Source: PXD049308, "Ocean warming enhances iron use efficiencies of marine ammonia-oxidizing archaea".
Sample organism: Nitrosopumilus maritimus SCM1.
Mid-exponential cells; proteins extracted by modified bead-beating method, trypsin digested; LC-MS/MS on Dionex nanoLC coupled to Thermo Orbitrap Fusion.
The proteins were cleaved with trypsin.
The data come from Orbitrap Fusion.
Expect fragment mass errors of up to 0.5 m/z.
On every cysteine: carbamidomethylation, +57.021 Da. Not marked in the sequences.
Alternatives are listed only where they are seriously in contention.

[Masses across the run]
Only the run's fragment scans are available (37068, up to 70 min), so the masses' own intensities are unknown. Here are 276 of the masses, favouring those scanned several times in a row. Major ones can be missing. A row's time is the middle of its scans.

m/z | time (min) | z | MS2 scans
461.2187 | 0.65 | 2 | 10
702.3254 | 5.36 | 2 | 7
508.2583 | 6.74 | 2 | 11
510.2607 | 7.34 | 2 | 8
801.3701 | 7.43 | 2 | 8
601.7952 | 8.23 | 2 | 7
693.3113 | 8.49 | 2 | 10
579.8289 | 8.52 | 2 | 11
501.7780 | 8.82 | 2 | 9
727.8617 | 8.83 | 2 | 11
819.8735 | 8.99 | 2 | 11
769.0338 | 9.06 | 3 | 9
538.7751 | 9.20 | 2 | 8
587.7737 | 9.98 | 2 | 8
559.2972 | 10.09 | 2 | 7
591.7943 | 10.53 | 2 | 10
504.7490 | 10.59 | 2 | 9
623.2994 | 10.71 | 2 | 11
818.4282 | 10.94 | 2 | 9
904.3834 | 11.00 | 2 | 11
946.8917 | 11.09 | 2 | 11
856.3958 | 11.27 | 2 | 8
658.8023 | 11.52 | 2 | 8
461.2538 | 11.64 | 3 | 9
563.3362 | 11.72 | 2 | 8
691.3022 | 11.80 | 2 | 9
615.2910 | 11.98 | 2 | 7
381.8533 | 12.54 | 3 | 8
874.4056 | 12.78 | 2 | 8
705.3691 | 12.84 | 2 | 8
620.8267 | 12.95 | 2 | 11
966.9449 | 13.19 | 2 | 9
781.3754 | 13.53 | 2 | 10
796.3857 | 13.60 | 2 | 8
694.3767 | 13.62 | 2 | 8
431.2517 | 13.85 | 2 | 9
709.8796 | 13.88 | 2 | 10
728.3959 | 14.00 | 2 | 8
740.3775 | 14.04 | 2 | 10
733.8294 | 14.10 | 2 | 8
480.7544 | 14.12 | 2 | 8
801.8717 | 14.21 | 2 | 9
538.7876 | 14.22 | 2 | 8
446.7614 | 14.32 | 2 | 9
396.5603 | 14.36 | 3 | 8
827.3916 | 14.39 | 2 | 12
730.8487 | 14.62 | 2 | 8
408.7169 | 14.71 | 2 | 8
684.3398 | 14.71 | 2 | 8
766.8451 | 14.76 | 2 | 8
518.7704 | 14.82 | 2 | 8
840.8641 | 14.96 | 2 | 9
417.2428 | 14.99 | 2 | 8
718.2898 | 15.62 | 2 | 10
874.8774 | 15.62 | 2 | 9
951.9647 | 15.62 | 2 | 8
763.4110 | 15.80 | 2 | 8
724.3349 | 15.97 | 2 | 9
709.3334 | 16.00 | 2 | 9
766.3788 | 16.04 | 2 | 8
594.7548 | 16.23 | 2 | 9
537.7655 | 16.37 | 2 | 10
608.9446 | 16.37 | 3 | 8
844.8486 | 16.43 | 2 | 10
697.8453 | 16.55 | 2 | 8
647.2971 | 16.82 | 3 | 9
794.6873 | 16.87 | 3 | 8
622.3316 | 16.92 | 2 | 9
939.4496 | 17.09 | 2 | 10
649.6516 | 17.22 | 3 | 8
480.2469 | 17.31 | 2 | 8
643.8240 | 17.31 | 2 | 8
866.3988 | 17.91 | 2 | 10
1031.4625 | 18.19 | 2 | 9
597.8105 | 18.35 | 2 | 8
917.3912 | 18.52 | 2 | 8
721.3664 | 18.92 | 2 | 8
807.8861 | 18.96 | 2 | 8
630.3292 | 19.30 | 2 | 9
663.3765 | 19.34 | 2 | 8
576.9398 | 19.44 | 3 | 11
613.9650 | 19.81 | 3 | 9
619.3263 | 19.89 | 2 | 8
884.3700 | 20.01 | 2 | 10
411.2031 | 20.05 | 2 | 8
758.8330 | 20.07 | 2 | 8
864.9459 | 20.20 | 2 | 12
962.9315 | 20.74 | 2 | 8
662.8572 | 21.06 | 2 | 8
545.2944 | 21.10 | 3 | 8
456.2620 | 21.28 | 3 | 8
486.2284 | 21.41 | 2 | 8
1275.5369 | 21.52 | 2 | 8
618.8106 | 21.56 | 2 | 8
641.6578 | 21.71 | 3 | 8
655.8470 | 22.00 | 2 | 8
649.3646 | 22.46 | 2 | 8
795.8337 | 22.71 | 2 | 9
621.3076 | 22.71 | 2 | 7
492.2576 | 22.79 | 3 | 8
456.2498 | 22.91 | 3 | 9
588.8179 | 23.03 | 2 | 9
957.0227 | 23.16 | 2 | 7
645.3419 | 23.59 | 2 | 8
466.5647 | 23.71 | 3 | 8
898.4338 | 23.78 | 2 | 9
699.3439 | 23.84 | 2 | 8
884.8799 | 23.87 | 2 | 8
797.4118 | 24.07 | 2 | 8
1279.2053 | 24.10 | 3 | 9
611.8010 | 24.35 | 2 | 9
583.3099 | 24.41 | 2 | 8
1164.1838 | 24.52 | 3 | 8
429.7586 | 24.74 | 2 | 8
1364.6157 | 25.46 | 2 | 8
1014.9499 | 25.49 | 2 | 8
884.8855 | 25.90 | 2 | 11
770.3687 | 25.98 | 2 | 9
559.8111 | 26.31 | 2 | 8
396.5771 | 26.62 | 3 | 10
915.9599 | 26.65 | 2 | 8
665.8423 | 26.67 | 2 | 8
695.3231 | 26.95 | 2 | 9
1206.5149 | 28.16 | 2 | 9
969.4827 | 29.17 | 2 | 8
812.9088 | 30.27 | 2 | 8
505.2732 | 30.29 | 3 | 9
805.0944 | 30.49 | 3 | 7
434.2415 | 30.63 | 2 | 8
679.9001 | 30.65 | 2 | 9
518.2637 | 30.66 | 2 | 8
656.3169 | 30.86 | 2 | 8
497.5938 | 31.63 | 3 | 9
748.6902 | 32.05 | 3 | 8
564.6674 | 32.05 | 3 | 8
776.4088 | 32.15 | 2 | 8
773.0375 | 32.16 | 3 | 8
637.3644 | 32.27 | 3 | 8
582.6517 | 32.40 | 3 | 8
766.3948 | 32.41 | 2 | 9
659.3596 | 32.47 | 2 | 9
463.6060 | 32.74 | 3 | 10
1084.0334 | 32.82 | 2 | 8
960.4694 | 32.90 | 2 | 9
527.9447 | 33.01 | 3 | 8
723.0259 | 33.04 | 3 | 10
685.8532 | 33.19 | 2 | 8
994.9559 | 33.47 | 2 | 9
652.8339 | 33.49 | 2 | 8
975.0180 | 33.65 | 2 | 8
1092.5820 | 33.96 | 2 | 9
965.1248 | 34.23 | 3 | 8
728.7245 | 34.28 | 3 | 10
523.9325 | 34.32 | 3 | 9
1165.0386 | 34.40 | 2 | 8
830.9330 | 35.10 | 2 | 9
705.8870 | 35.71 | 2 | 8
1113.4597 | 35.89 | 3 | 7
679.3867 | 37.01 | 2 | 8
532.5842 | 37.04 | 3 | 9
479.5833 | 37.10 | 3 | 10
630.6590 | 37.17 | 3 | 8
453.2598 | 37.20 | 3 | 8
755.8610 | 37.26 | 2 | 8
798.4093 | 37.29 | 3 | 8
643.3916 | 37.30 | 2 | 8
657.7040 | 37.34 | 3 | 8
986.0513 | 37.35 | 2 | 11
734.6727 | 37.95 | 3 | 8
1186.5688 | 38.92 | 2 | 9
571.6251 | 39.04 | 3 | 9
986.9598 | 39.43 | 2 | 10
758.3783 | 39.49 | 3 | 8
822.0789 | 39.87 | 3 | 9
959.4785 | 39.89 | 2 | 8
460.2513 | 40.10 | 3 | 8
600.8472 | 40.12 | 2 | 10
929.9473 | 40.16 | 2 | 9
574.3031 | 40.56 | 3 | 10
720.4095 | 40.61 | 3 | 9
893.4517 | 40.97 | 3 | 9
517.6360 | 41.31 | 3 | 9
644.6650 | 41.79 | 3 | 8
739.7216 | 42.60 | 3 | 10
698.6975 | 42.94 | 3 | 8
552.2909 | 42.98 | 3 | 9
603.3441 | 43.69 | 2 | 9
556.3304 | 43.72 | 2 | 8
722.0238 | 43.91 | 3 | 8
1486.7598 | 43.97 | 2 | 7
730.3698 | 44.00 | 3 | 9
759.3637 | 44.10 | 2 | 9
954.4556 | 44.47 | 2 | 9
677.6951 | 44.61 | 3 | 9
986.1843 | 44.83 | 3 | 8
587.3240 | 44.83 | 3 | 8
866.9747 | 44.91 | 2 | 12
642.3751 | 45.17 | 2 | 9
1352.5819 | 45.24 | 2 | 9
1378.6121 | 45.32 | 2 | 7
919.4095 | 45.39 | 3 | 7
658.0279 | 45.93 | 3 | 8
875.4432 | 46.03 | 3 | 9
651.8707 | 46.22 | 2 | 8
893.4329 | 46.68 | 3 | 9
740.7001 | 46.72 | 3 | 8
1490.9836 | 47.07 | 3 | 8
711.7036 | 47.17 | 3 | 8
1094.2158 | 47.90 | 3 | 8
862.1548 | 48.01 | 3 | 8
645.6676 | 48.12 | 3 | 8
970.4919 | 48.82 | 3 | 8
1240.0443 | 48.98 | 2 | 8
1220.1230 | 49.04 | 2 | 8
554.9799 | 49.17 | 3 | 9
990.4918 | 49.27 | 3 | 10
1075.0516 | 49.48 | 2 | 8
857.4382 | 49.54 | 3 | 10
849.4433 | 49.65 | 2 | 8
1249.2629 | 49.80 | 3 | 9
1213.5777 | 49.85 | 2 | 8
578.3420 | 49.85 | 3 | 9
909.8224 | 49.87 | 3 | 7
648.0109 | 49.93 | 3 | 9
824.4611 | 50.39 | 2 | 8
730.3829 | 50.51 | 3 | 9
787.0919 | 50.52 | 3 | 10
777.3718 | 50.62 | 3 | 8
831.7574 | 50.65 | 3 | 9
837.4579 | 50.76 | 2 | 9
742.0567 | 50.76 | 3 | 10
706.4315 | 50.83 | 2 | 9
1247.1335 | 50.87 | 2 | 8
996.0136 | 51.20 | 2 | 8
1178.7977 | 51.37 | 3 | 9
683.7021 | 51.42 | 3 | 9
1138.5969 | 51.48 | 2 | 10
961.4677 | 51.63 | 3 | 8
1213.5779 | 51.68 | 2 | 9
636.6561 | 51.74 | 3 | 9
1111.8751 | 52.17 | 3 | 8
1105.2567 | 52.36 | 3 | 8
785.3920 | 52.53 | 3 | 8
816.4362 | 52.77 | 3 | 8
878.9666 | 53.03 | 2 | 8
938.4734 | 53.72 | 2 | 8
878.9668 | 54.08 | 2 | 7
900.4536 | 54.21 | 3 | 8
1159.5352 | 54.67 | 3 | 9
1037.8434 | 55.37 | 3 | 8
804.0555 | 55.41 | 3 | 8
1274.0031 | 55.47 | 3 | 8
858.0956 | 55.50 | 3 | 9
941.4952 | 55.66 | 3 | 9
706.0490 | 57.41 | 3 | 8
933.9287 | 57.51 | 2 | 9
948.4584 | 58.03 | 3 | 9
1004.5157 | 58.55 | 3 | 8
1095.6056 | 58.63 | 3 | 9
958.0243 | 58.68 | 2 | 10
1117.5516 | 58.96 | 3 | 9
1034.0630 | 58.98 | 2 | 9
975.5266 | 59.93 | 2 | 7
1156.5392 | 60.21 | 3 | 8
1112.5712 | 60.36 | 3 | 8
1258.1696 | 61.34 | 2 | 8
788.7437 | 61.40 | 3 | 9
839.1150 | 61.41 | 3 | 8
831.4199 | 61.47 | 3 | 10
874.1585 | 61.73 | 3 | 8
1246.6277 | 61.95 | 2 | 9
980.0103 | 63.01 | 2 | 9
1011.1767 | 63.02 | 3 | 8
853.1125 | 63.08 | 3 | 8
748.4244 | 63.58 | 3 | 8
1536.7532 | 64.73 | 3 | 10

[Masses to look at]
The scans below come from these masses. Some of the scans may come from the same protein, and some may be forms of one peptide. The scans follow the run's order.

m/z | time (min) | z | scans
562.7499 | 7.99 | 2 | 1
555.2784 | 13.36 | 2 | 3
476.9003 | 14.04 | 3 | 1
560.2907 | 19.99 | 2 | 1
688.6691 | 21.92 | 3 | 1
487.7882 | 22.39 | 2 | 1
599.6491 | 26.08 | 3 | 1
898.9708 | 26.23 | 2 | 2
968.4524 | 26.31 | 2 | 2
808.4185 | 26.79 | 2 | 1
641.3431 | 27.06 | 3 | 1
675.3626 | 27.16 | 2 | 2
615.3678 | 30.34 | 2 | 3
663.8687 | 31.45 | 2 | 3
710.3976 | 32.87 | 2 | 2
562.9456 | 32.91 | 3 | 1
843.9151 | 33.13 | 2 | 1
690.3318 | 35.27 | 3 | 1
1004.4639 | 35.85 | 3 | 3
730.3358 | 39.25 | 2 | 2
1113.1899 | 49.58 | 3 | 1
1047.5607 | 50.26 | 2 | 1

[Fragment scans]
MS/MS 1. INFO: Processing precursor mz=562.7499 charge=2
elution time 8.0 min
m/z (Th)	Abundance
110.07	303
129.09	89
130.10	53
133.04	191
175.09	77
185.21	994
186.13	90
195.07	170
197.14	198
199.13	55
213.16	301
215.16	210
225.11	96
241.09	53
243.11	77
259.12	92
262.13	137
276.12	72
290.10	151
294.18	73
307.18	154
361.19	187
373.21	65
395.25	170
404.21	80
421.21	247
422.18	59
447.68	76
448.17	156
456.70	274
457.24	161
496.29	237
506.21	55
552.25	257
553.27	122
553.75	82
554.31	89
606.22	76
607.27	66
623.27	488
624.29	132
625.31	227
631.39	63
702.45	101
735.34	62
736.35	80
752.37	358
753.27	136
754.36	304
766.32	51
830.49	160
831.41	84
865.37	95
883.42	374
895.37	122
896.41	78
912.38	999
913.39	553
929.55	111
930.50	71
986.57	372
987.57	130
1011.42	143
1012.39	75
Likeliest peptide: LVCEAMNCK (prob. 0.99)
From: 1-(5-phosphoribosyl)-5-amino-4-imidazole-carboxylate (AIR) carboxylase (Nmar_0337, A9A449)
Assigned peaks: 129.09 is y(1)-H2O; 185.21 is a(2); 213.16 is b(2); 290.10 is y(2)-NH3; 307.18 is y(2); 373.21 is b(3); 404.21 is y(3)-NH3; 421.21 is y(3); 422.18 is y(3) 13C; 447.68 is y(7)-H2O++; 456.70 is y(7)++; 506.21 is y(8)++; 552.25 is y(4); 553.27 is y(4) 13C; 553.75 is precursor-H2O++; 606.22 is y(5)-NH3; 623.27 is y(5); 624.29 is y(5) 13C; 735.34 is y(6)-NH3; 752.37 is y(6); 753.27 is y(6) 13C; 895.37 is y(7)-NH3; 896.41 is y(7)-NH3 13C; 912.38 is y(7); 913.39 is y(7) 13C; 1011.42 is y(8); 1012.39 is y(8) 13C

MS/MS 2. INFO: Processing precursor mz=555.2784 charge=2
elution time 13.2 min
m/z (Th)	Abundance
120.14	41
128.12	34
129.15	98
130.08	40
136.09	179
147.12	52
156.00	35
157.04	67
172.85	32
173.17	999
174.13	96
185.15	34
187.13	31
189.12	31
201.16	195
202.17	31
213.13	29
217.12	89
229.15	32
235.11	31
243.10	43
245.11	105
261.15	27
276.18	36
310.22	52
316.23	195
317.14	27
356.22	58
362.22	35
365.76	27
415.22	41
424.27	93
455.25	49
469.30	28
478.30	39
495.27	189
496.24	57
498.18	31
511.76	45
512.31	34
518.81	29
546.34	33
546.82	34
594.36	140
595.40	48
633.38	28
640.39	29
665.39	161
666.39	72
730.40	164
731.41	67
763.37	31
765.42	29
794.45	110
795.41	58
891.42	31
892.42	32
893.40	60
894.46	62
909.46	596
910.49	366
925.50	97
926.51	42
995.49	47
Likeliest peptide: SIDEAVANYK (prob. 0.99)
From: GRAM domain-containing protein (Nmar_1532, A9A4X4)
Assigned peaks: 129.15 is y(1)-H2O; 136.09 is imm. Y; 147.12 is y(1); 173.17 is a(2); 201.16 is b(2); 310.22 is y(2); 316.23 is b(3); 424.27 is y(3); 455.25 is y(8)++; 478.30 is y(4)-NH3; 495.27 is y(4); 496.24 is y(4) 13C; 498.18 is b(5)-H2O; 511.76 is y(9)++; 546.34 is precursor-H2O++; 594.36 is y(5); 595.40 is y(5) 13C; 665.39 is y(6); 666.39 is y(6) 13C; 794.45 is y(7); 795.41 is y(7) 13C; 891.42 is y(8)-H2O; 892.42 is y(8)-NH3; 909.46 is y(8); 910.49 is y(8) 13C

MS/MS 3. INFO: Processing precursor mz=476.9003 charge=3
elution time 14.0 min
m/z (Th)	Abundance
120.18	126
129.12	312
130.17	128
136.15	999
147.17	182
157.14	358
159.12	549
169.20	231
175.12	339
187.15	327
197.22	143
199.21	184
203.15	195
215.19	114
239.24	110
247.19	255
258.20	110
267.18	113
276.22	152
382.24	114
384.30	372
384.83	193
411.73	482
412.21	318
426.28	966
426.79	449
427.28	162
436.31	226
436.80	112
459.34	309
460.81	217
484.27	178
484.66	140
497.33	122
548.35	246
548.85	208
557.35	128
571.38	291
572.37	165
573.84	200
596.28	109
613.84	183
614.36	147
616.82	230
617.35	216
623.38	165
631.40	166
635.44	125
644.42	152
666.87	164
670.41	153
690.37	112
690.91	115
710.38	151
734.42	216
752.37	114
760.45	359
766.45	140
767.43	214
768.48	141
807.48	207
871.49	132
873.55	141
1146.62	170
Likeliest peptide: SDLLEHSEIEEK (prob. 0.99)
From: GTPase HflX (hflX, A9A623)
Assigned peaks: 129.12 is y(1)-H2O; 147.17 is y(1); 175.12 is a(2); 203.15 is b(2); 258.20 is y(2)-H2O; 276.22 is y(2); 436.31 is y(7)++; 557.35 is y(9)++; 613.84 is y(10)++; 734.42 is y(6); 871.49 is y(7)

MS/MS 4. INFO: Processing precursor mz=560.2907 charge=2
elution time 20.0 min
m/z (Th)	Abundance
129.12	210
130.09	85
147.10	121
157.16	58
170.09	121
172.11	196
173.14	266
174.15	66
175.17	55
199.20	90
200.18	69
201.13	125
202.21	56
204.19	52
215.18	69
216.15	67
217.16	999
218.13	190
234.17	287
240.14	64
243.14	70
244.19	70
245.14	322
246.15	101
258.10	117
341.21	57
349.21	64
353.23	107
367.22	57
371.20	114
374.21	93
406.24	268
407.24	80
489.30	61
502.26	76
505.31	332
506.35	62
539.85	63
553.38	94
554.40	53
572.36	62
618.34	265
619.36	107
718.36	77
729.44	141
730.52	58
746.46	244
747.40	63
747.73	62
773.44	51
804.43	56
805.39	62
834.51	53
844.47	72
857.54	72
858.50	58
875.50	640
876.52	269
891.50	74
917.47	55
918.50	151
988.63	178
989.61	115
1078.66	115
Likeliest peptide: MLEQLVGDSK (prob. 0.99)
From: Radical SAM domain protein (Nmar_0742, A9A4E9)
Assigned peaks: 129.12 is y(1)-H2O; 147.10 is y(1); 217.16 is a(2); 234.17 is y(2); 245.14 is b(2); 349.21 is y(3); 374.21 is b(3); 406.24 is y(4); 407.24 is y(4) 13C; 502.26 is b(4); 505.31 is y(5); 506.35 is y(5) 13C; 618.34 is y(6); 619.36 is y(6) 13C; 729.44 is y(7)-NH3; 730.52 is y(7)-NH3 13C; 746.46 is y(7); 747.40 is y(7) 13C; 857.54 is y(8)-H2O; 875.50 is y(8); 876.52 is y(8) 13C; 988.63 is y(9); 989.61 is y(9) 13C

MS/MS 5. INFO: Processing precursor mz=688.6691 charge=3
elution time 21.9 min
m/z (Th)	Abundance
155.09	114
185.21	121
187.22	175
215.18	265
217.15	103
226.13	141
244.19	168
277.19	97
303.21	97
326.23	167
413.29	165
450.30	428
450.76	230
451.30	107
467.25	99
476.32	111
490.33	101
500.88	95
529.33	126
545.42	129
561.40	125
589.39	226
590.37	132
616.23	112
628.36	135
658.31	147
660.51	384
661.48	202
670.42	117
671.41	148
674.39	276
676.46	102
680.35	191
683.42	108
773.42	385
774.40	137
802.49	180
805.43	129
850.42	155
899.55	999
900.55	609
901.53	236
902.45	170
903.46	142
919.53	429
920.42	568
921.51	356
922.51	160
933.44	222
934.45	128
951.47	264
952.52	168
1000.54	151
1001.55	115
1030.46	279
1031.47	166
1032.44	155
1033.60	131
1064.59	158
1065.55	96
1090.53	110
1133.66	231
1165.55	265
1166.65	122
Likeliest peptide: KDGAEDAYTLTPQEIEQR (prob. 0.99)
From: Radical SAM domain protein (Nmar_0742, A9A4E9)
Assigned peaks: 226.13 is b(2)-H2O; 244.19 is b(2); 303.21 is y(2); 450.30 is y(7)++; 467.25 is b(9)-H2O++; 476.32 is b(9)++; 500.88 is y(8)++; 545.42 is y(4); 616.23 is b(6); 674.39 is y(5); 773.42 is y(13)-H2O++; 802.49 is y(6); 850.42 is b(8); 899.55 is y(7); 900.55 is y(7) 13C; 933.44 is b(9)-H2O; 934.45 is b(9)-H2O 13C; 951.47 is b(9); 952.52 is b(9) 13C; 1000.54 is y(8); 1001.55 is y(8) 13C; 1064.59 is b(10); 1065.55 is b(10) 13C; 1165.55 is b(11); 1166.65 is b(11) 13C

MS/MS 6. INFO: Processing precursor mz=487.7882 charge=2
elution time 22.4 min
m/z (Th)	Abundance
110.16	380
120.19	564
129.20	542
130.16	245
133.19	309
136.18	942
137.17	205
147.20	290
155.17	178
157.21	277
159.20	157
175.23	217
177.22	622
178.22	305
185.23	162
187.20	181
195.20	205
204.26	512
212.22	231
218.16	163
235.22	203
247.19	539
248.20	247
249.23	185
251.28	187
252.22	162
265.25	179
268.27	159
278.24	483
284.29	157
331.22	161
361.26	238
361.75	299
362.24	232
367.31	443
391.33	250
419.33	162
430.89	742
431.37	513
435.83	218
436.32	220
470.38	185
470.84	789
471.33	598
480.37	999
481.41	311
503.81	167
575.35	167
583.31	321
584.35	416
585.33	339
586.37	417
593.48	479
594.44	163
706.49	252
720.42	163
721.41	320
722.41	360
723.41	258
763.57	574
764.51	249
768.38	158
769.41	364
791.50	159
Likeliest peptide: NPGLILYGK (prob. 0.99)
From: Histidinol dehydrogenase (Nmar_1558, A9A5X6)
Assigned peaks: 129.20 is y(1)-H2O; 136.18 is imm. Y; 147.20 is y(1); 187.20 is y(2)-NH3; 195.20 is b(2)-NH3; 204.26 is y(2); 212.22 is b(2); 251.28 is b(3)-H2O; 367.31 is y(3); 430.89 is y(8)++; 480.37 is y(4); 481.41 is y(4) 13C; 593.48 is y(5); 594.44 is y(5) 13C; 706.49 is y(6); 763.57 is y(7); 764.51 is y(7) 13C

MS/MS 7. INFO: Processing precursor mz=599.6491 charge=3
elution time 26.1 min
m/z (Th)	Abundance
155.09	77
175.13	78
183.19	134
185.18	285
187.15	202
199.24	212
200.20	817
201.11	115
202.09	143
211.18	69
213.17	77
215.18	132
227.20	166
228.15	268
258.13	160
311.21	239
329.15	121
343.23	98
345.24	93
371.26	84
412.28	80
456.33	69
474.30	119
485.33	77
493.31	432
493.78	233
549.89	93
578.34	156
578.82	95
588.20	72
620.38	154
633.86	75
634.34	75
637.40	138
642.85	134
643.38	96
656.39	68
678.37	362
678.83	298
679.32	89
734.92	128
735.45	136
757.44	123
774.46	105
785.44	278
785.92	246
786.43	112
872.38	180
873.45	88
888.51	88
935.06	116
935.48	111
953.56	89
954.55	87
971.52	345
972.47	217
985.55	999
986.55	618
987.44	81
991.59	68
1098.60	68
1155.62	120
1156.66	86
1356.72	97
Likeliest peptide: NLTLAEGLPNHYEAVR (prob. 0.99)
From: Histidinol dehydrogenase (Nmar_1558, A9A5X6)
Assigned peaks: 175.13 is y(1); 200.20 is a(2); 211.18 is b(2)-NH3; 228.15 is b(2); 311.21 is b(3)-H2O; 329.15 is b(3); 345.24 is y(3); 456.33 is y(4)-H2O; 474.30 is y(4); 493.31 is y(8)++; 549.89 is y(9)++; 578.34 is y(10)++; 620.38 is y(5)-NH3; 633.86 is y(11)-H2O++; 637.40 is y(5); 642.85 is y(11)++; 678.37 is y(12)++; 734.92 is y(13)++; 757.44 is y(6)-NH3; 774.46 is y(6); 785.44 is y(14)++; 888.51 is y(7); 985.55 is y(8); 986.55 is y(8) 13C; 1098.60 is y(9); 1155.62 is y(10); 1156.66 is y(10) 13C

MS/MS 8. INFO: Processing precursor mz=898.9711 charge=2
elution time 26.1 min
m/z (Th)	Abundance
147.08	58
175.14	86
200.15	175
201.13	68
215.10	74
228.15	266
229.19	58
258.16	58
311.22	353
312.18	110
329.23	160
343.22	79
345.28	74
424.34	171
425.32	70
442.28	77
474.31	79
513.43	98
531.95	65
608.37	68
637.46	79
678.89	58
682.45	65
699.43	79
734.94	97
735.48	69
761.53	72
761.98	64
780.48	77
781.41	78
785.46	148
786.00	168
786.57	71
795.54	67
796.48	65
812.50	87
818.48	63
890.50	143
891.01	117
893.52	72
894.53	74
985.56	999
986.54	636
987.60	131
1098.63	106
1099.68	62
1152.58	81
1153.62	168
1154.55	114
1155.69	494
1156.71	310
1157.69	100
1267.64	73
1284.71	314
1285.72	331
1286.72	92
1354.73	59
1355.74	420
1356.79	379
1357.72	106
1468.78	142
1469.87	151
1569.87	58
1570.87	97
Same neutral mass as scan 7, at another charge and at about the same time. Shared peaks include scan 7's y(3), y(4), y(5), y(8), y(9), y(10), y(13)++ and y(14)++.
Likeliest peptide: NLTLAEGLPNHYEAVR (prob. 0.99)
From: Histidinol dehydrogenase (Nmar_1558, A9A5X6)
Assigned peaks: 175.14 is y(1); 200.15 is a(2); 228.15 is b(2); 311.22 is b(3)-H2O; 329.23 is b(3); 345.28 is y(3); 424.34 is b(4)-H2O; 442.28 is b(4); 474.31 is y(4); 513.43 is b(5); 637.46 is y(5); 682.45 is b(7)-NH3; 699.43 is b(7); 734.94 is y(13)++; 785.46 is y(14)++; 795.54 is b(8)-NH3; 812.50 is b(8); 985.56 is y(8); 986.54 is y(8) 13C; 1098.63 is y(9); 1099.68 is y(9) 13C; 1155.69 is y(10); 1156.71 is y(10) 13C; 1267.64 is y(11)-NH3; 1284.71 is y(11); 1355.74 is y(12); 1356.79 is y(12) 13C; 1468.78 is y(13); 1469.87 is y(13) 13C; 1569.87 is y(14)

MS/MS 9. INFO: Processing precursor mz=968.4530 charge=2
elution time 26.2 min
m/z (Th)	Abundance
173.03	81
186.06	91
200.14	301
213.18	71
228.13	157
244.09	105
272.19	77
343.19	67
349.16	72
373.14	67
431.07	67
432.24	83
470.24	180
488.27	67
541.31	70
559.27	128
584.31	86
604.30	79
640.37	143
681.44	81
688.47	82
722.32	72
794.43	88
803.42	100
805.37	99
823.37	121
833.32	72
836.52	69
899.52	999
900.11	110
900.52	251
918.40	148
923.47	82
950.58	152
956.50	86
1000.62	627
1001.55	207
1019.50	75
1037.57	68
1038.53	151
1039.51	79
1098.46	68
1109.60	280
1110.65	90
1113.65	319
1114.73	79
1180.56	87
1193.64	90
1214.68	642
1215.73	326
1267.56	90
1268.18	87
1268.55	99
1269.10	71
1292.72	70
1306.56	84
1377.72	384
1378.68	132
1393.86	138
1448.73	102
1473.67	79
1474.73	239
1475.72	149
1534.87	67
Compared with scan 5, this peptide measures about 128.09 Da lighter. Recurring here: that scan's y(7) and y(8). Moved by the same mass: scan 5's b(6) to 488.27 (b(5) here), b(8) to 722.32 (b(7) here), b(9) to 823.37 (b(8) here), b(11) to 1037.57 (b(10) here).
Likeliest peptide: DGAEDAYTLTPQEIEQR (prob. 0.99)
From: Radical SAM domain protein (Nmar_0742, A9A4E9)
Assigned peaks: 173.03 is b(2); 244.09 is b(3); 373.14 is b(4); 432.24 is y(3); 470.24 is b(5)-H2O; 488.27 is b(5); 541.31 is b(6)-H2O; 559.27 is b(6); 722.32 is b(7); 805.37 is b(8)-H2O; 823.37 is b(8); 899.52 is y(7); 918.40 is b(9)-H2O; 1000.62 is y(8); 1001.55 is y(8) 13C; 1019.50 is b(10)-H2O; 1037.57 is b(10); 1113.65 is y(9); 1114.73 is y(9) 13C; 1214.68 is y(10); 1215.73 is y(10) 13C; 1377.72 is y(11); 1378.68 is y(11) 13C; 1448.73 is y(12)

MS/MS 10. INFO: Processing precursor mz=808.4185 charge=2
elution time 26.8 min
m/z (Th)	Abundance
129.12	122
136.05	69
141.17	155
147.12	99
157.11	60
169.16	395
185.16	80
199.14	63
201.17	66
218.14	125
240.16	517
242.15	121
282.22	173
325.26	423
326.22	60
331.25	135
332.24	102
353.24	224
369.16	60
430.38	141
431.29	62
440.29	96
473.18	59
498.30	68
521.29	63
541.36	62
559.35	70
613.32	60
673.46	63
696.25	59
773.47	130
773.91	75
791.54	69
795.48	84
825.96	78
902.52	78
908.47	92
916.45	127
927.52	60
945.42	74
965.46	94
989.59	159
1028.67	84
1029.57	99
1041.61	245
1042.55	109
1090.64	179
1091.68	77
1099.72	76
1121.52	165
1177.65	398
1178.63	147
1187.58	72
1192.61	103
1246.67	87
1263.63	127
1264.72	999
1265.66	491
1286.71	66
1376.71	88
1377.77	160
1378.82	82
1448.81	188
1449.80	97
Likeliest peptide: GLCDAAGFQVVHTIK (prob. 0.90)
From: GTPase HflX (hflX, A9A623)
Assigned peaks: 129.12 is y(1)-H2O; 147.12 is y(1); 242.15 is y(2)-H2O; 331.25 is b(3); 498.30 is y(4); 541.36 is y(10)-H2O++; 696.25 is y(6); 902.52 is b(9)-H2O; 1028.67 is y(9); 1099.72 is y(10)

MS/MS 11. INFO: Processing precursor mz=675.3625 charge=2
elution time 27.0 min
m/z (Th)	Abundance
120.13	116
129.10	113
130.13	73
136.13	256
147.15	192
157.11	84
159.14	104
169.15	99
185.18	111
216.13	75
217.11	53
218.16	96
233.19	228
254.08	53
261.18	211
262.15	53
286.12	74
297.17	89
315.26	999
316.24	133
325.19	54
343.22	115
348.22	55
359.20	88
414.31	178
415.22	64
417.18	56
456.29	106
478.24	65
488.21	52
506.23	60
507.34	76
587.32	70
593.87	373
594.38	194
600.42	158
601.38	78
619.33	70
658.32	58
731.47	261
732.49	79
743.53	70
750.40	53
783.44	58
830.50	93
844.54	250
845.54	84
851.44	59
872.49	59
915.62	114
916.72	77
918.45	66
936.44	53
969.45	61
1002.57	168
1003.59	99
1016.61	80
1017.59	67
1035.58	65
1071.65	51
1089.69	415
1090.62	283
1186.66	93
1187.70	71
Likeliest peptide: YPSSAIMSVVPAK (prob. 0.99)
From: Histidinol dehydrogenase (Nmar_1558, A9A5X6)
Assigned peaks: 129.10 is y(1)-H2O; 147.15 is y(1); 218.16 is y(2); 233.19 is a(2); 261.18 is b(2); 297.17 is y(3)-H2O; 315.26 is y(3); 348.22 is b(3); 414.31 is y(4); 415.22 is y(4) 13C; 417.18 is b(4)-H2O; 478.24 is a(5); 488.21 is b(5)-H2O; 506.23 is b(5); 593.87 is y(12)++; 600.42 is y(6); 619.33 is b(6); 731.47 is y(7); 750.40 is b(7); 844.54 is y(8); 845.54 is y(8) 13C; 915.62 is y(9); 916.72 is y(9) 13C; 918.45 is b(9)-H2O; 936.44 is b(9); 1002.57 is y(10); 1003.59 is y(10) 13C; 1035.58 is b(10); 1071.65 is y(11)-H2O; 1089.69 is y(11); 1090.62 is y(11) 13C; 1186.66 is y(12); 1187.70 is y(12) 13C

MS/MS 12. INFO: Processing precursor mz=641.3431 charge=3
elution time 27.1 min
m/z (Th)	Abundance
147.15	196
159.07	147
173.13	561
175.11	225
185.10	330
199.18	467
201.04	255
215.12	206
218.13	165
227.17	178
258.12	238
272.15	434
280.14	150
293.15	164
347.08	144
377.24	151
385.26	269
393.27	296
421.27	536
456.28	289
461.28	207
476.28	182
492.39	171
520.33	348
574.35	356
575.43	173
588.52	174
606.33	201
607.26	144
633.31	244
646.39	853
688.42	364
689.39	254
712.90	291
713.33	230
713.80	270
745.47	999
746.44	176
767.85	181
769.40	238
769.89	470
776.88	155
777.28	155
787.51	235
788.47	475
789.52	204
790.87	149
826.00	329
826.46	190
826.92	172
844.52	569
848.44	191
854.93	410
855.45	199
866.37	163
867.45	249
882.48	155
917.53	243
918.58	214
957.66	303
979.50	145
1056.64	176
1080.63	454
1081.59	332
Likeliest peptide: SAILITYDKEDVINEAK (prob. 0.99)
From: GTPase HflX (hflX, A9A623)
Assigned peaks: 147.15 is y(1); 159.07 is b(2); 218.13 is y(2); 272.15 is b(3); 347.08 is y(3); 385.26 is b(4); 461.28 is y(4); 574.35 is y(5); 575.43 is y(5) 13C; 712.90 is y(12)++; 769.89 is y(13)++; 788.47 is y(7); 789.52 is y(7) 13C; 826.00 is y(14)++; 882.48 is y(15)++; 917.53 is y(8)

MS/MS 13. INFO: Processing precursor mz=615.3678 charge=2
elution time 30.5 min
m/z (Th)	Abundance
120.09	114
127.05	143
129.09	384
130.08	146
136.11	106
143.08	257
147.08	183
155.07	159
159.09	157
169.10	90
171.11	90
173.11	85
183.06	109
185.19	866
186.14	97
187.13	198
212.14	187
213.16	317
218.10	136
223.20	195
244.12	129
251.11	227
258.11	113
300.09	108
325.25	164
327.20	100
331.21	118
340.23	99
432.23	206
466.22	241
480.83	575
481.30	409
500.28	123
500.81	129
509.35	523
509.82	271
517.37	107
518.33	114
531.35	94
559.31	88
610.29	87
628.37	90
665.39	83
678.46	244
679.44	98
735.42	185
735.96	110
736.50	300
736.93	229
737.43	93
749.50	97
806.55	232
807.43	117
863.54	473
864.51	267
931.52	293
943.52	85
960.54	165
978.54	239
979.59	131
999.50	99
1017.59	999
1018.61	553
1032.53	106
Likeliest peptide: IVGPGGAFVTLAK (prob. 0.99)
From: Histidinol dehydrogenase (Nmar_1558, A9A5X6)
Assigned peaks: 120.09 is imm. F; 129.09 is y(1)-H2O; 147.08 is y(1); 185.19 is a(2); 213.16 is b(2); 218.10 is y(2); 331.21 is y(3); 432.23 is y(4) or y(9)++; 480.83 is y(10)++; 481.30 is b(6); 509.35 is y(11)++; 531.35 is y(5); 678.46 is y(6); 679.44 is y(6) 13C; 749.50 is y(7); 806.55 is y(8); 807.43 is y(8) 13C; 863.54 is y(9); 864.51 is y(9) 13C; 943.52 is y(10)-NH3; 960.54 is y(10); 1017.59 is y(11); 1018.61 is y(11) 13C

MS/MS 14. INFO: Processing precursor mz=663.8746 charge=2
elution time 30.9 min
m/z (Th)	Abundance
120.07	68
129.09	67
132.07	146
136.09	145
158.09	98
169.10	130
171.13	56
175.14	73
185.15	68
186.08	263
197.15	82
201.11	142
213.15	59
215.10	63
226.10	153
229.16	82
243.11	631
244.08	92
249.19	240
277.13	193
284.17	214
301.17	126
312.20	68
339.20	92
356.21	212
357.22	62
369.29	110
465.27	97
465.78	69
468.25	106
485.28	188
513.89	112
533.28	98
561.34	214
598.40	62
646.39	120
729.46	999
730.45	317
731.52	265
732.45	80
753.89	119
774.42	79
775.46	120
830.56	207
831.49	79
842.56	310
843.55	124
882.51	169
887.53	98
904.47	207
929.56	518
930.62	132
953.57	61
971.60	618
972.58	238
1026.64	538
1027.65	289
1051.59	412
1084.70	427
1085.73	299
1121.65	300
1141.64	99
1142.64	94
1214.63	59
Likeliest peptide: NQIEIPSIVTGR (prob. 0.90)
From: Glycosyl transferase family 2 (Nmar_0123, A9A162)
Assigned peaks: 158.09 is y(1)-NH3; 175.14 is y(1); 226.10 is b(2)-NH3; 243.11 is b(2); 339.20 is b(3)-NH3; 356.21 is b(3); 357.22 is b(3) 13C; 468.25 is b(4)-NH3; 485.28 is b(4); 598.40 is b(5); 729.46 is y(7); 730.45 is y(7) 13C; 842.56 is y(8); 843.55 is y(8) 13C; 953.57 is y(9)-H2O; 971.60 is y(9); 972.58 is y(9) 13C; 1084.70 is y(10); 1085.73 is y(10) 13C

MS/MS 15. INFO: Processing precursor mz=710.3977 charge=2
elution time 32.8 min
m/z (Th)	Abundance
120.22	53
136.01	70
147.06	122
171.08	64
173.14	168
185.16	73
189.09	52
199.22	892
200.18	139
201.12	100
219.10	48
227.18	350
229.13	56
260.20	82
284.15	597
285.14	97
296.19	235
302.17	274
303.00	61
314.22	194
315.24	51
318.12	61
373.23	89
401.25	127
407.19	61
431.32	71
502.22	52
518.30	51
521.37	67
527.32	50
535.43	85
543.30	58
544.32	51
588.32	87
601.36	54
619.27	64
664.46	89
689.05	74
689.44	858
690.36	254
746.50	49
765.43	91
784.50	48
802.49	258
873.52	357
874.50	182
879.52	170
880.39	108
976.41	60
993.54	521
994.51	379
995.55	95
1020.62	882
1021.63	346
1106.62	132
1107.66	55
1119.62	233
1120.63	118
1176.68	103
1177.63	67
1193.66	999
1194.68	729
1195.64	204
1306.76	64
Likeliest peptide: IISINNTEQFLK (prob. 0.99)
From: Histidinol dehydrogenase (Nmar_1558, A9A5X6)
Assigned peaks: 120.22 is imm. F; 147.06 is y(1); 199.22 is a(2); 227.18 is b(2); 260.20 is y(2); 296.19 is b(3)-H2O; 314.22 is b(3); 407.19 is y(3); 431.32 is y(7)-H2O++; 518.30 is y(4)-NH3; 535.43 is y(4); 588.32 is y(10)-H2O++; 664.46 is y(5); 765.43 is y(6); 879.52 is y(7); 880.39 is y(7) 13C; 976.41 is y(8)-NH3; 993.54 is y(8); 994.51 is y(8) 13C; 1106.62 is y(9); 1107.66 is y(9) 13C; 1176.68 is y(10)-NH3; 1177.63 is y(10)-NH3 13C; 1193.66 is y(10); 1194.68 is y(10) 13C; 1306.76 is y(11)

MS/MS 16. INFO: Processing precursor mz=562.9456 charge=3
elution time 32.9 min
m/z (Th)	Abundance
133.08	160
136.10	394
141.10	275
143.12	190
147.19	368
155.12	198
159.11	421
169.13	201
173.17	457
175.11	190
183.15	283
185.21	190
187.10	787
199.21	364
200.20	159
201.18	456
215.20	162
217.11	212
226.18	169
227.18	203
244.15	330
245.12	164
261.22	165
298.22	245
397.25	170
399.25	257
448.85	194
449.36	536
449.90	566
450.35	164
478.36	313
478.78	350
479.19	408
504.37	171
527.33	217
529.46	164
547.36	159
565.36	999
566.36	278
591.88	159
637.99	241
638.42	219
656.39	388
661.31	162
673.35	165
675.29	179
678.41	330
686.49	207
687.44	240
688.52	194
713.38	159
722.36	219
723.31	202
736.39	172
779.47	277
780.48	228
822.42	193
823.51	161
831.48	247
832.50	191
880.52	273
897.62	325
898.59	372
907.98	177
Likeliest peptide: DQSSELFTTLSTTTR (prob. 0.99)
From: GTPase HflX (hflX, A9A623)
Assigned peaks: 175.11 is y(1); 244.15 is b(2); 478.36 is y(4); 547.36 is y(5)-H2O or b(5); 565.36 is y(5); 566.36 is y(5) 13C; 678.41 is y(6); 722.36 is y(13)++; 779.47 is y(7); 880.52 is y(8)

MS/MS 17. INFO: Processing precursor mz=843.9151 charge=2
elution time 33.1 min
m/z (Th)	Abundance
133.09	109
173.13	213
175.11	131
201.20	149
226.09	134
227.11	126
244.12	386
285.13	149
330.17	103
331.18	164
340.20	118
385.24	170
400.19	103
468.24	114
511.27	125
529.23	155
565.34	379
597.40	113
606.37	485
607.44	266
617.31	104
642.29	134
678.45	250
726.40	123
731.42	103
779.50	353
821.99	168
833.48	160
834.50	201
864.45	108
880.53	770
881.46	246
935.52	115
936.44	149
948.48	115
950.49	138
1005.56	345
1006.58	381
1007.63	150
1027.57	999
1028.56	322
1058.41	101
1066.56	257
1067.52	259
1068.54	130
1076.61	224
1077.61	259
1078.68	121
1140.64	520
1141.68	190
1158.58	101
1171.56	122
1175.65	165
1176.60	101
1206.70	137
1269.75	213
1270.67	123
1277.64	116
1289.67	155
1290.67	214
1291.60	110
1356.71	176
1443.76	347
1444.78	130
The same neutral mass as scan 16, in a different charge state and at about the same time. Shared peaks include scan 16's b(2), y(1), y(5), y(6), y(7) and y(8).
Likeliest peptide: DQSSELFTTLSTTTR (prob. 0.99)
From: GTPase HflX (hflX, A9A623)
Assigned peaks: 175.11 is y(1); 226.09 is b(2)-H2O; 244.12 is b(2); 331.18 is b(3); 400.19 is b(4)-H2O; 529.23 is b(5)-H2O; 565.34 is y(5); 642.29 is b(6)-H2O; 678.45 is y(6); 779.50 is y(7); 880.53 is y(8); 881.46 is y(8) 13C; 1027.57 is y(9); 1028.56 is y(9) 13C; 1140.64 is y(10); 1141.68 is y(10) 13C; 1269.75 is y(11); 1270.67 is y(11) 13C; 1356.71 is y(12); 1443.76 is y(13); 1444.78 is y(13) 13C

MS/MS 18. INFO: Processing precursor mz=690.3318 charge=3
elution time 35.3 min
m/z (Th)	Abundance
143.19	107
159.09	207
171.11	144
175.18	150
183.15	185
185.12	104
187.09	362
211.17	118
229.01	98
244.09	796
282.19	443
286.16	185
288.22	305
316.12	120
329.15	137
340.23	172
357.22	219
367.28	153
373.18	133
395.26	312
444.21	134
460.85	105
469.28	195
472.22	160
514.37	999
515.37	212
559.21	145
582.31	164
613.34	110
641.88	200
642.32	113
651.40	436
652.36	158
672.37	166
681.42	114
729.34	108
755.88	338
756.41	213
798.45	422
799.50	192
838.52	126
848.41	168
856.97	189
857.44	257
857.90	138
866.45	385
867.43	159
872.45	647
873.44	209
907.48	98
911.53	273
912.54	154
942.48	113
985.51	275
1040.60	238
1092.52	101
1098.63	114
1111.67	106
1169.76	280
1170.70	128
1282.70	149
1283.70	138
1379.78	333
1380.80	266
Likeliest peptide: DAGLDSMPGGGAELFHPEIR (prob. 0.99)
From: Radical SAM domain protein (Nmar_0742, A9A4E9)
Assigned peaks: 159.09 is a(2); 175.18 is y(1); 187.09 is b(2); 244.09 is b(3); 288.22 is y(2); 357.22 is b(4); 444.21 is a(5); 460.85 is y(13)+++; 472.22 is b(5); 514.37 is y(4); 559.21 is b(6); 613.34 is y(11)++; 641.88 is y(12)++; 651.40 is y(5); 652.36 is y(5) 13C; 672.37 is b(7)-H2O; 681.42 is y(13)-H2O++; 755.88 is y(14)++; 798.45 is y(6); 856.97 is y(16)++; 911.53 is y(7); 912.54 is y(7) 13C; 1040.60 is y(8); 1111.67 is y(9); 1282.70 is y(12); 1283.70 is y(12) 13C; 1379.78 is y(13); 1380.80 is y(13) 13C

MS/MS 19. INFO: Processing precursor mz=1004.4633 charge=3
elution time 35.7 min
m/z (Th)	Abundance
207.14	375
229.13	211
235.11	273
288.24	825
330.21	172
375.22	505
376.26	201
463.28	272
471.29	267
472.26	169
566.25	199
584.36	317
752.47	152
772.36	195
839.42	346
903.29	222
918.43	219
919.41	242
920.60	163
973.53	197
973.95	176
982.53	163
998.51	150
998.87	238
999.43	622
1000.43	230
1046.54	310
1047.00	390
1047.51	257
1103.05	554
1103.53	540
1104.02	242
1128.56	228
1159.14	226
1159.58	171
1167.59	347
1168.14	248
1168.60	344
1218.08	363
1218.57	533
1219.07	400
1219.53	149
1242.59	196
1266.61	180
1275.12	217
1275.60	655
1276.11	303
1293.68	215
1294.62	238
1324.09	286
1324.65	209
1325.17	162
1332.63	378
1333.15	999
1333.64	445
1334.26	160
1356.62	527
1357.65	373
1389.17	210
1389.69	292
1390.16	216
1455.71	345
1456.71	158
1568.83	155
Likeliest peptide: FSLDNTELEQEHLVNNECSSVYDLR (prob. 0.99)
From: Radical SAM domain protein (Nmar_0742, A9A4E9)
Assigned peaks: 207.14 is a(2); 235.11 is b(2); 288.24 is y(2); 330.21 is b(3)-H2O; 463.28 is b(4); 566.25 is y(4); 752.47 is y(6); 839.42 is y(7); 999.43 is y(8); 1000.43 is y(8) 13C; 1046.54 is y(17)++; 1103.05 is y(18)++; 1128.56 is y(9); 1159.58 is b(10)-H2O; 1167.59 is y(19)++; 1218.08 is y(20)++; 1242.59 is y(10); 1275.12 is y(21)++; 1324.09 is y(22)-NH3++ or y(22)-H2O++; 1332.63 is y(22)++; 1356.62 is y(11); 1357.65 is y(11) 13C; 1389.17 is y(23)++; 1455.71 is y(12); 1456.71 is y(12) 13C; 1568.83 is y(13)

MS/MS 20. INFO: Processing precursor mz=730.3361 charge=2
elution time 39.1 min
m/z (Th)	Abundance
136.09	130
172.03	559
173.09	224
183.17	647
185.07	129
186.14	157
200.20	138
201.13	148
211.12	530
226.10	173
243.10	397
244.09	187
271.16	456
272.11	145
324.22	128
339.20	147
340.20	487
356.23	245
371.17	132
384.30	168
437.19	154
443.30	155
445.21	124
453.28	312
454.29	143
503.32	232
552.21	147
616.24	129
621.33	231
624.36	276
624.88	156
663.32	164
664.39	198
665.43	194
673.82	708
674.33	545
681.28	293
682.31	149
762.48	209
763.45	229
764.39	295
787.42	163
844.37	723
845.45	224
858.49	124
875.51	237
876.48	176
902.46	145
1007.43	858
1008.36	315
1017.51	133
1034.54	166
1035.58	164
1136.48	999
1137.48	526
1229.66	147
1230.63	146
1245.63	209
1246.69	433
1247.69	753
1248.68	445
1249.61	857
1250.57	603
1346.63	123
Likeliest peptide: LPLEYYEDMMR (prob. 0.99)
From: Radical SAM domain protein (Nmar_0742, A9A4E9)
Assigned peaks: 136.09 is imm. Y; 183.17 is a(2); 211.12 is b(2); 324.22 is b(3); 437.19 is y(3); 453.28 is b(4); 552.21 is y(4); 616.24 is b(5) or y(9)-H2O++; 663.32 is y(5)-H2O; 673.82 is y(10)++; 681.28 is y(5); 682.31 is y(5) 13C; 844.37 is y(6); 845.45 is y(6) 13C; 1007.43 is y(7); 1008.36 is y(7) 13C; 1136.48 is y(8); 1137.48 is y(8) 13C; 1249.61 is y(9); 1250.57 is y(9) 13C; 1346.63 is y(10)

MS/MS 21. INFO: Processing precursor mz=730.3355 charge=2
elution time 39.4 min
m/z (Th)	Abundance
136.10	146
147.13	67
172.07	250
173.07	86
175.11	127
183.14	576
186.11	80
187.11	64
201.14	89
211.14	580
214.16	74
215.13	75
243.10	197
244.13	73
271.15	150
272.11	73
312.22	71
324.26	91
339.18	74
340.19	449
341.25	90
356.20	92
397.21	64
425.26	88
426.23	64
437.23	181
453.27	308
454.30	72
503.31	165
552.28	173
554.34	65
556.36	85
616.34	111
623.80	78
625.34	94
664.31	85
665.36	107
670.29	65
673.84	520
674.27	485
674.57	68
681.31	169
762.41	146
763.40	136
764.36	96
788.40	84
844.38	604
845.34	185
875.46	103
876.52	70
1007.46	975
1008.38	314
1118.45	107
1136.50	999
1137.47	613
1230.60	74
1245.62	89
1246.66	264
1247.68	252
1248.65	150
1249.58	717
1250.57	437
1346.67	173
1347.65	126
Same precursor as scan 20 and at about the same time. The peaks in common include scan 20's y(4), y(5), y(6), y(7), y(8), y(9), y(10) and y(10)++.
Likeliest peptide: LPLEYYEDMMR (prob. 0.99)
From: Radical SAM domain protein (Nmar_0742, A9A4E9)
Assigned peaks: 136.10 is imm. Y; 175.11 is y(1); 183.14 is a(2); 211.14 is b(2); 324.26 is b(3); 425.26 is a(4); 437.23 is y(3); 453.27 is b(4); 454.30 is b(4) 13C; 552.28 is y(4); 616.34 is b(5); 625.34 is y(9)++; 664.31 is y(5)-NH3; 673.84 is y(10)++; 681.31 is y(5); 844.38 is y(6); 845.34 is y(6) 13C; 1007.46 is y(7); 1008.38 is y(7) 13C; 1118.45 is y(8)-H2O; 1136.50 is y(8); 1137.47 is y(8) 13C; 1249.58 is y(9); 1250.57 is y(9) 13C; 1346.67 is y(10); 1347.65 is y(10) 13C

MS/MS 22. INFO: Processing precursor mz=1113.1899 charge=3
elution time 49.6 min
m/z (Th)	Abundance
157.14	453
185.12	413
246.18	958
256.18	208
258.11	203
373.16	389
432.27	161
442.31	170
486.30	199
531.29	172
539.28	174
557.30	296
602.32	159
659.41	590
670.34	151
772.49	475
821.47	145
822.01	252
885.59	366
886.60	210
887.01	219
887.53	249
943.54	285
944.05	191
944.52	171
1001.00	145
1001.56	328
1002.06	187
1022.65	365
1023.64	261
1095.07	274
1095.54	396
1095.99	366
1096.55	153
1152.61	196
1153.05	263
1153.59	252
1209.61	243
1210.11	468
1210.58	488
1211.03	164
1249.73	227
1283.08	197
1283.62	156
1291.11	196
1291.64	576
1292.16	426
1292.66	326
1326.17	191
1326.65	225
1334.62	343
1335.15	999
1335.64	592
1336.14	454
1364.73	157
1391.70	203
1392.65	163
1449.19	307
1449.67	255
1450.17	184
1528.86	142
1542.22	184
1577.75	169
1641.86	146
Likeliest peptide: AIAGEDLSYNDGMDLMNYDNLHLLGAVADAR (prob. 0.99)
From: Radical SAM domain protein (Nmar_0742, A9A4E9)
Assigned peaks: 157.14 is a(2) or y(1)-H2O; 185.12 is b(2); 246.18 is y(2); 256.18 is b(3); 432.27 is y(4); 442.31 is b(5); 531.29 is y(5); 539.28 is b(6)-H2O; 557.30 is b(6); 602.32 is y(6); 659.41 is y(7); 670.34 is b(7); 772.49 is y(8); 821.47 is y(15)++; 885.59 is y(9); 886.60 is y(9) 13C; 887.01 is y(16)++; 943.54 is y(17)++; 1001.00 is y(18)++; 1022.65 is y(10); 1023.64 is y(10) 13C; 1095.07 is y(20)++; 1152.61 is y(21)++; 1209.61 is y(22)++; 1249.73 is y(12); 1283.62 is b(23)++; 1291.11 is y(23)++; 1334.62 is y(24)++; 1364.73 is y(13); 1641.86 is y(15)

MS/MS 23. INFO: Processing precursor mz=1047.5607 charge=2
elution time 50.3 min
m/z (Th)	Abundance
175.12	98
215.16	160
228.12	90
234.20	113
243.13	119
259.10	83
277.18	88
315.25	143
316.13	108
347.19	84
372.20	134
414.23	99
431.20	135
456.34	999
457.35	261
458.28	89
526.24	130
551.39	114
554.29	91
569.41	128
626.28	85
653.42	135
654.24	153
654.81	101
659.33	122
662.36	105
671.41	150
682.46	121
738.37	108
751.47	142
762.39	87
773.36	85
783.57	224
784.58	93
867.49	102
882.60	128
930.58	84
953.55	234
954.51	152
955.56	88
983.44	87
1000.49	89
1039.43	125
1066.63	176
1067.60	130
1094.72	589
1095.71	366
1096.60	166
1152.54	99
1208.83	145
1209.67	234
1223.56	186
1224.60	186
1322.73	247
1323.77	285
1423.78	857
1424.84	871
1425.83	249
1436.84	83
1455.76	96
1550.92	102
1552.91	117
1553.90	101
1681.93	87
Likeliest peptide: VSINQEPFLISDTVGFISK (prob. 0.99)
From: GTPase HflX (hflX, A9A623)
Assigned peaks: 234.20 is y(2); 347.19 is y(3); 414.23 is b(4); 551.39 is y(5); 653.42 is b(6)-H2O; 671.41 is b(6); 751.47 is y(7); 953.55 is y(9); 954.51 is y(9) 13C; 1066.63 is y(10); 1067.60 is y(10) 13C; 1423.78 is y(13); 1424.84 is y(13) 13C; 1552.91 is y(14); 1553.90 is y(14) 13C

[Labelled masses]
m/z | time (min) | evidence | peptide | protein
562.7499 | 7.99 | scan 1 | LVCEAMNCK | 1-(5-phosphoribosyl)-5-amino-4-imidazole-carboxylate (AIR) carboxylase (A9A449)
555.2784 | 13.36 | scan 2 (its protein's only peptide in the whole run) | SIDEAVANYK | GRAM domain-containing protein (A9A4X4) (rests on one peptide)
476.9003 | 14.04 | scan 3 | SDLLEHSEIEEK | hflX
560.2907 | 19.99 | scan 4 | MLEQLVGDSK | Radical SAM domain protein (A9A4E9)
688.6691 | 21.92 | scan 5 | KDGAEDAYTLTPQEIEQR | Radical SAM domain protein (A9A4E9)
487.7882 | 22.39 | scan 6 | NPGLILYGK | Histidinol dehydrogenase (A9A5X6)
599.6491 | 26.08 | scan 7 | NLTLAEGLPNHYEAVR | Histidinol dehydrogenase (A9A5X6)
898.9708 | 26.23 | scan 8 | NLTLAEGLPNHYEAVR | Histidinol dehydrogenase (A9A5X6)
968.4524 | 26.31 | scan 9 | DGAEDAYTLTPQEIEQR | Radical SAM domain protein (A9A4E9)
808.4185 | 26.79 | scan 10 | GLCDAAGFQVVHTIK | hflX
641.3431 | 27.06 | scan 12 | SAILITYDKEDVINEAK | hflX
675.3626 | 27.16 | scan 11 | YPSSAIMSVVPAK | Histidinol dehydrogenase (A9A5X6)
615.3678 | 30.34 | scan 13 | IVGPGGAFVTLAK | Histidinol dehydrogenase (A9A5X6)
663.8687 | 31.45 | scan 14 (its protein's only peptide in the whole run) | NQIEIPSIVTGR | Glycosyl transferase family 2 (A9A162) (rests on one peptide)
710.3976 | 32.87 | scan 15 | IISINNTEQFLK | Histidinol dehydrogenase (A9A5X6)
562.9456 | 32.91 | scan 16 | DQSSELFTTLSTTTR | hflX
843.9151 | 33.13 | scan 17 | DQSSELFTTLSTTTR | hflX
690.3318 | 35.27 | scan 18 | DAGLDSMPGGGAELFHPEIR | Radical SAM domain protein (A9A4E9)
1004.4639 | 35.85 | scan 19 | FSLDNTELEQEHLVNNECSSVYDLR | Radical SAM domain protein (A9A4E9)
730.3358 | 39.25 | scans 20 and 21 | LPLEYYEDMMR | Radical SAM domain protein (A9A4E9)
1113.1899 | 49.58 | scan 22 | AIAGEDLSYNDGMDLMNYDNLHLLGAVADAR | Radical SAM domain protein (A9A4E9)
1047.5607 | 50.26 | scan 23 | VSINQEPFLISDTVGFISK | hflX

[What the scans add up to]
- Scans 3, 10, 12, 16, 17 and 23: 5 peptides of GTPase HflX (hflX, A9A623). These scans cover residues 3-34, 209-223, 225-243 and 306-317 of its 371 residues.
- Scans 4, 5, 9, 18, 19, 20, 21 and 22: 7 peptides of Radical SAM domain protein (Nmar_0742, A9A4E9). These scans cover residues 1-10, 15-45, 80-97, 119-129, 168-187 and 254-278 of its 365 residues.
- Scans 6, 7, 8, 11, 13 and 15: 5 peptides of Histidinol dehydrogenase (Nmar_1558, A9A5X6). These scans cover residues 3-14, 130-142, 202-214, 336-344 and 401-416 of its 420 residues.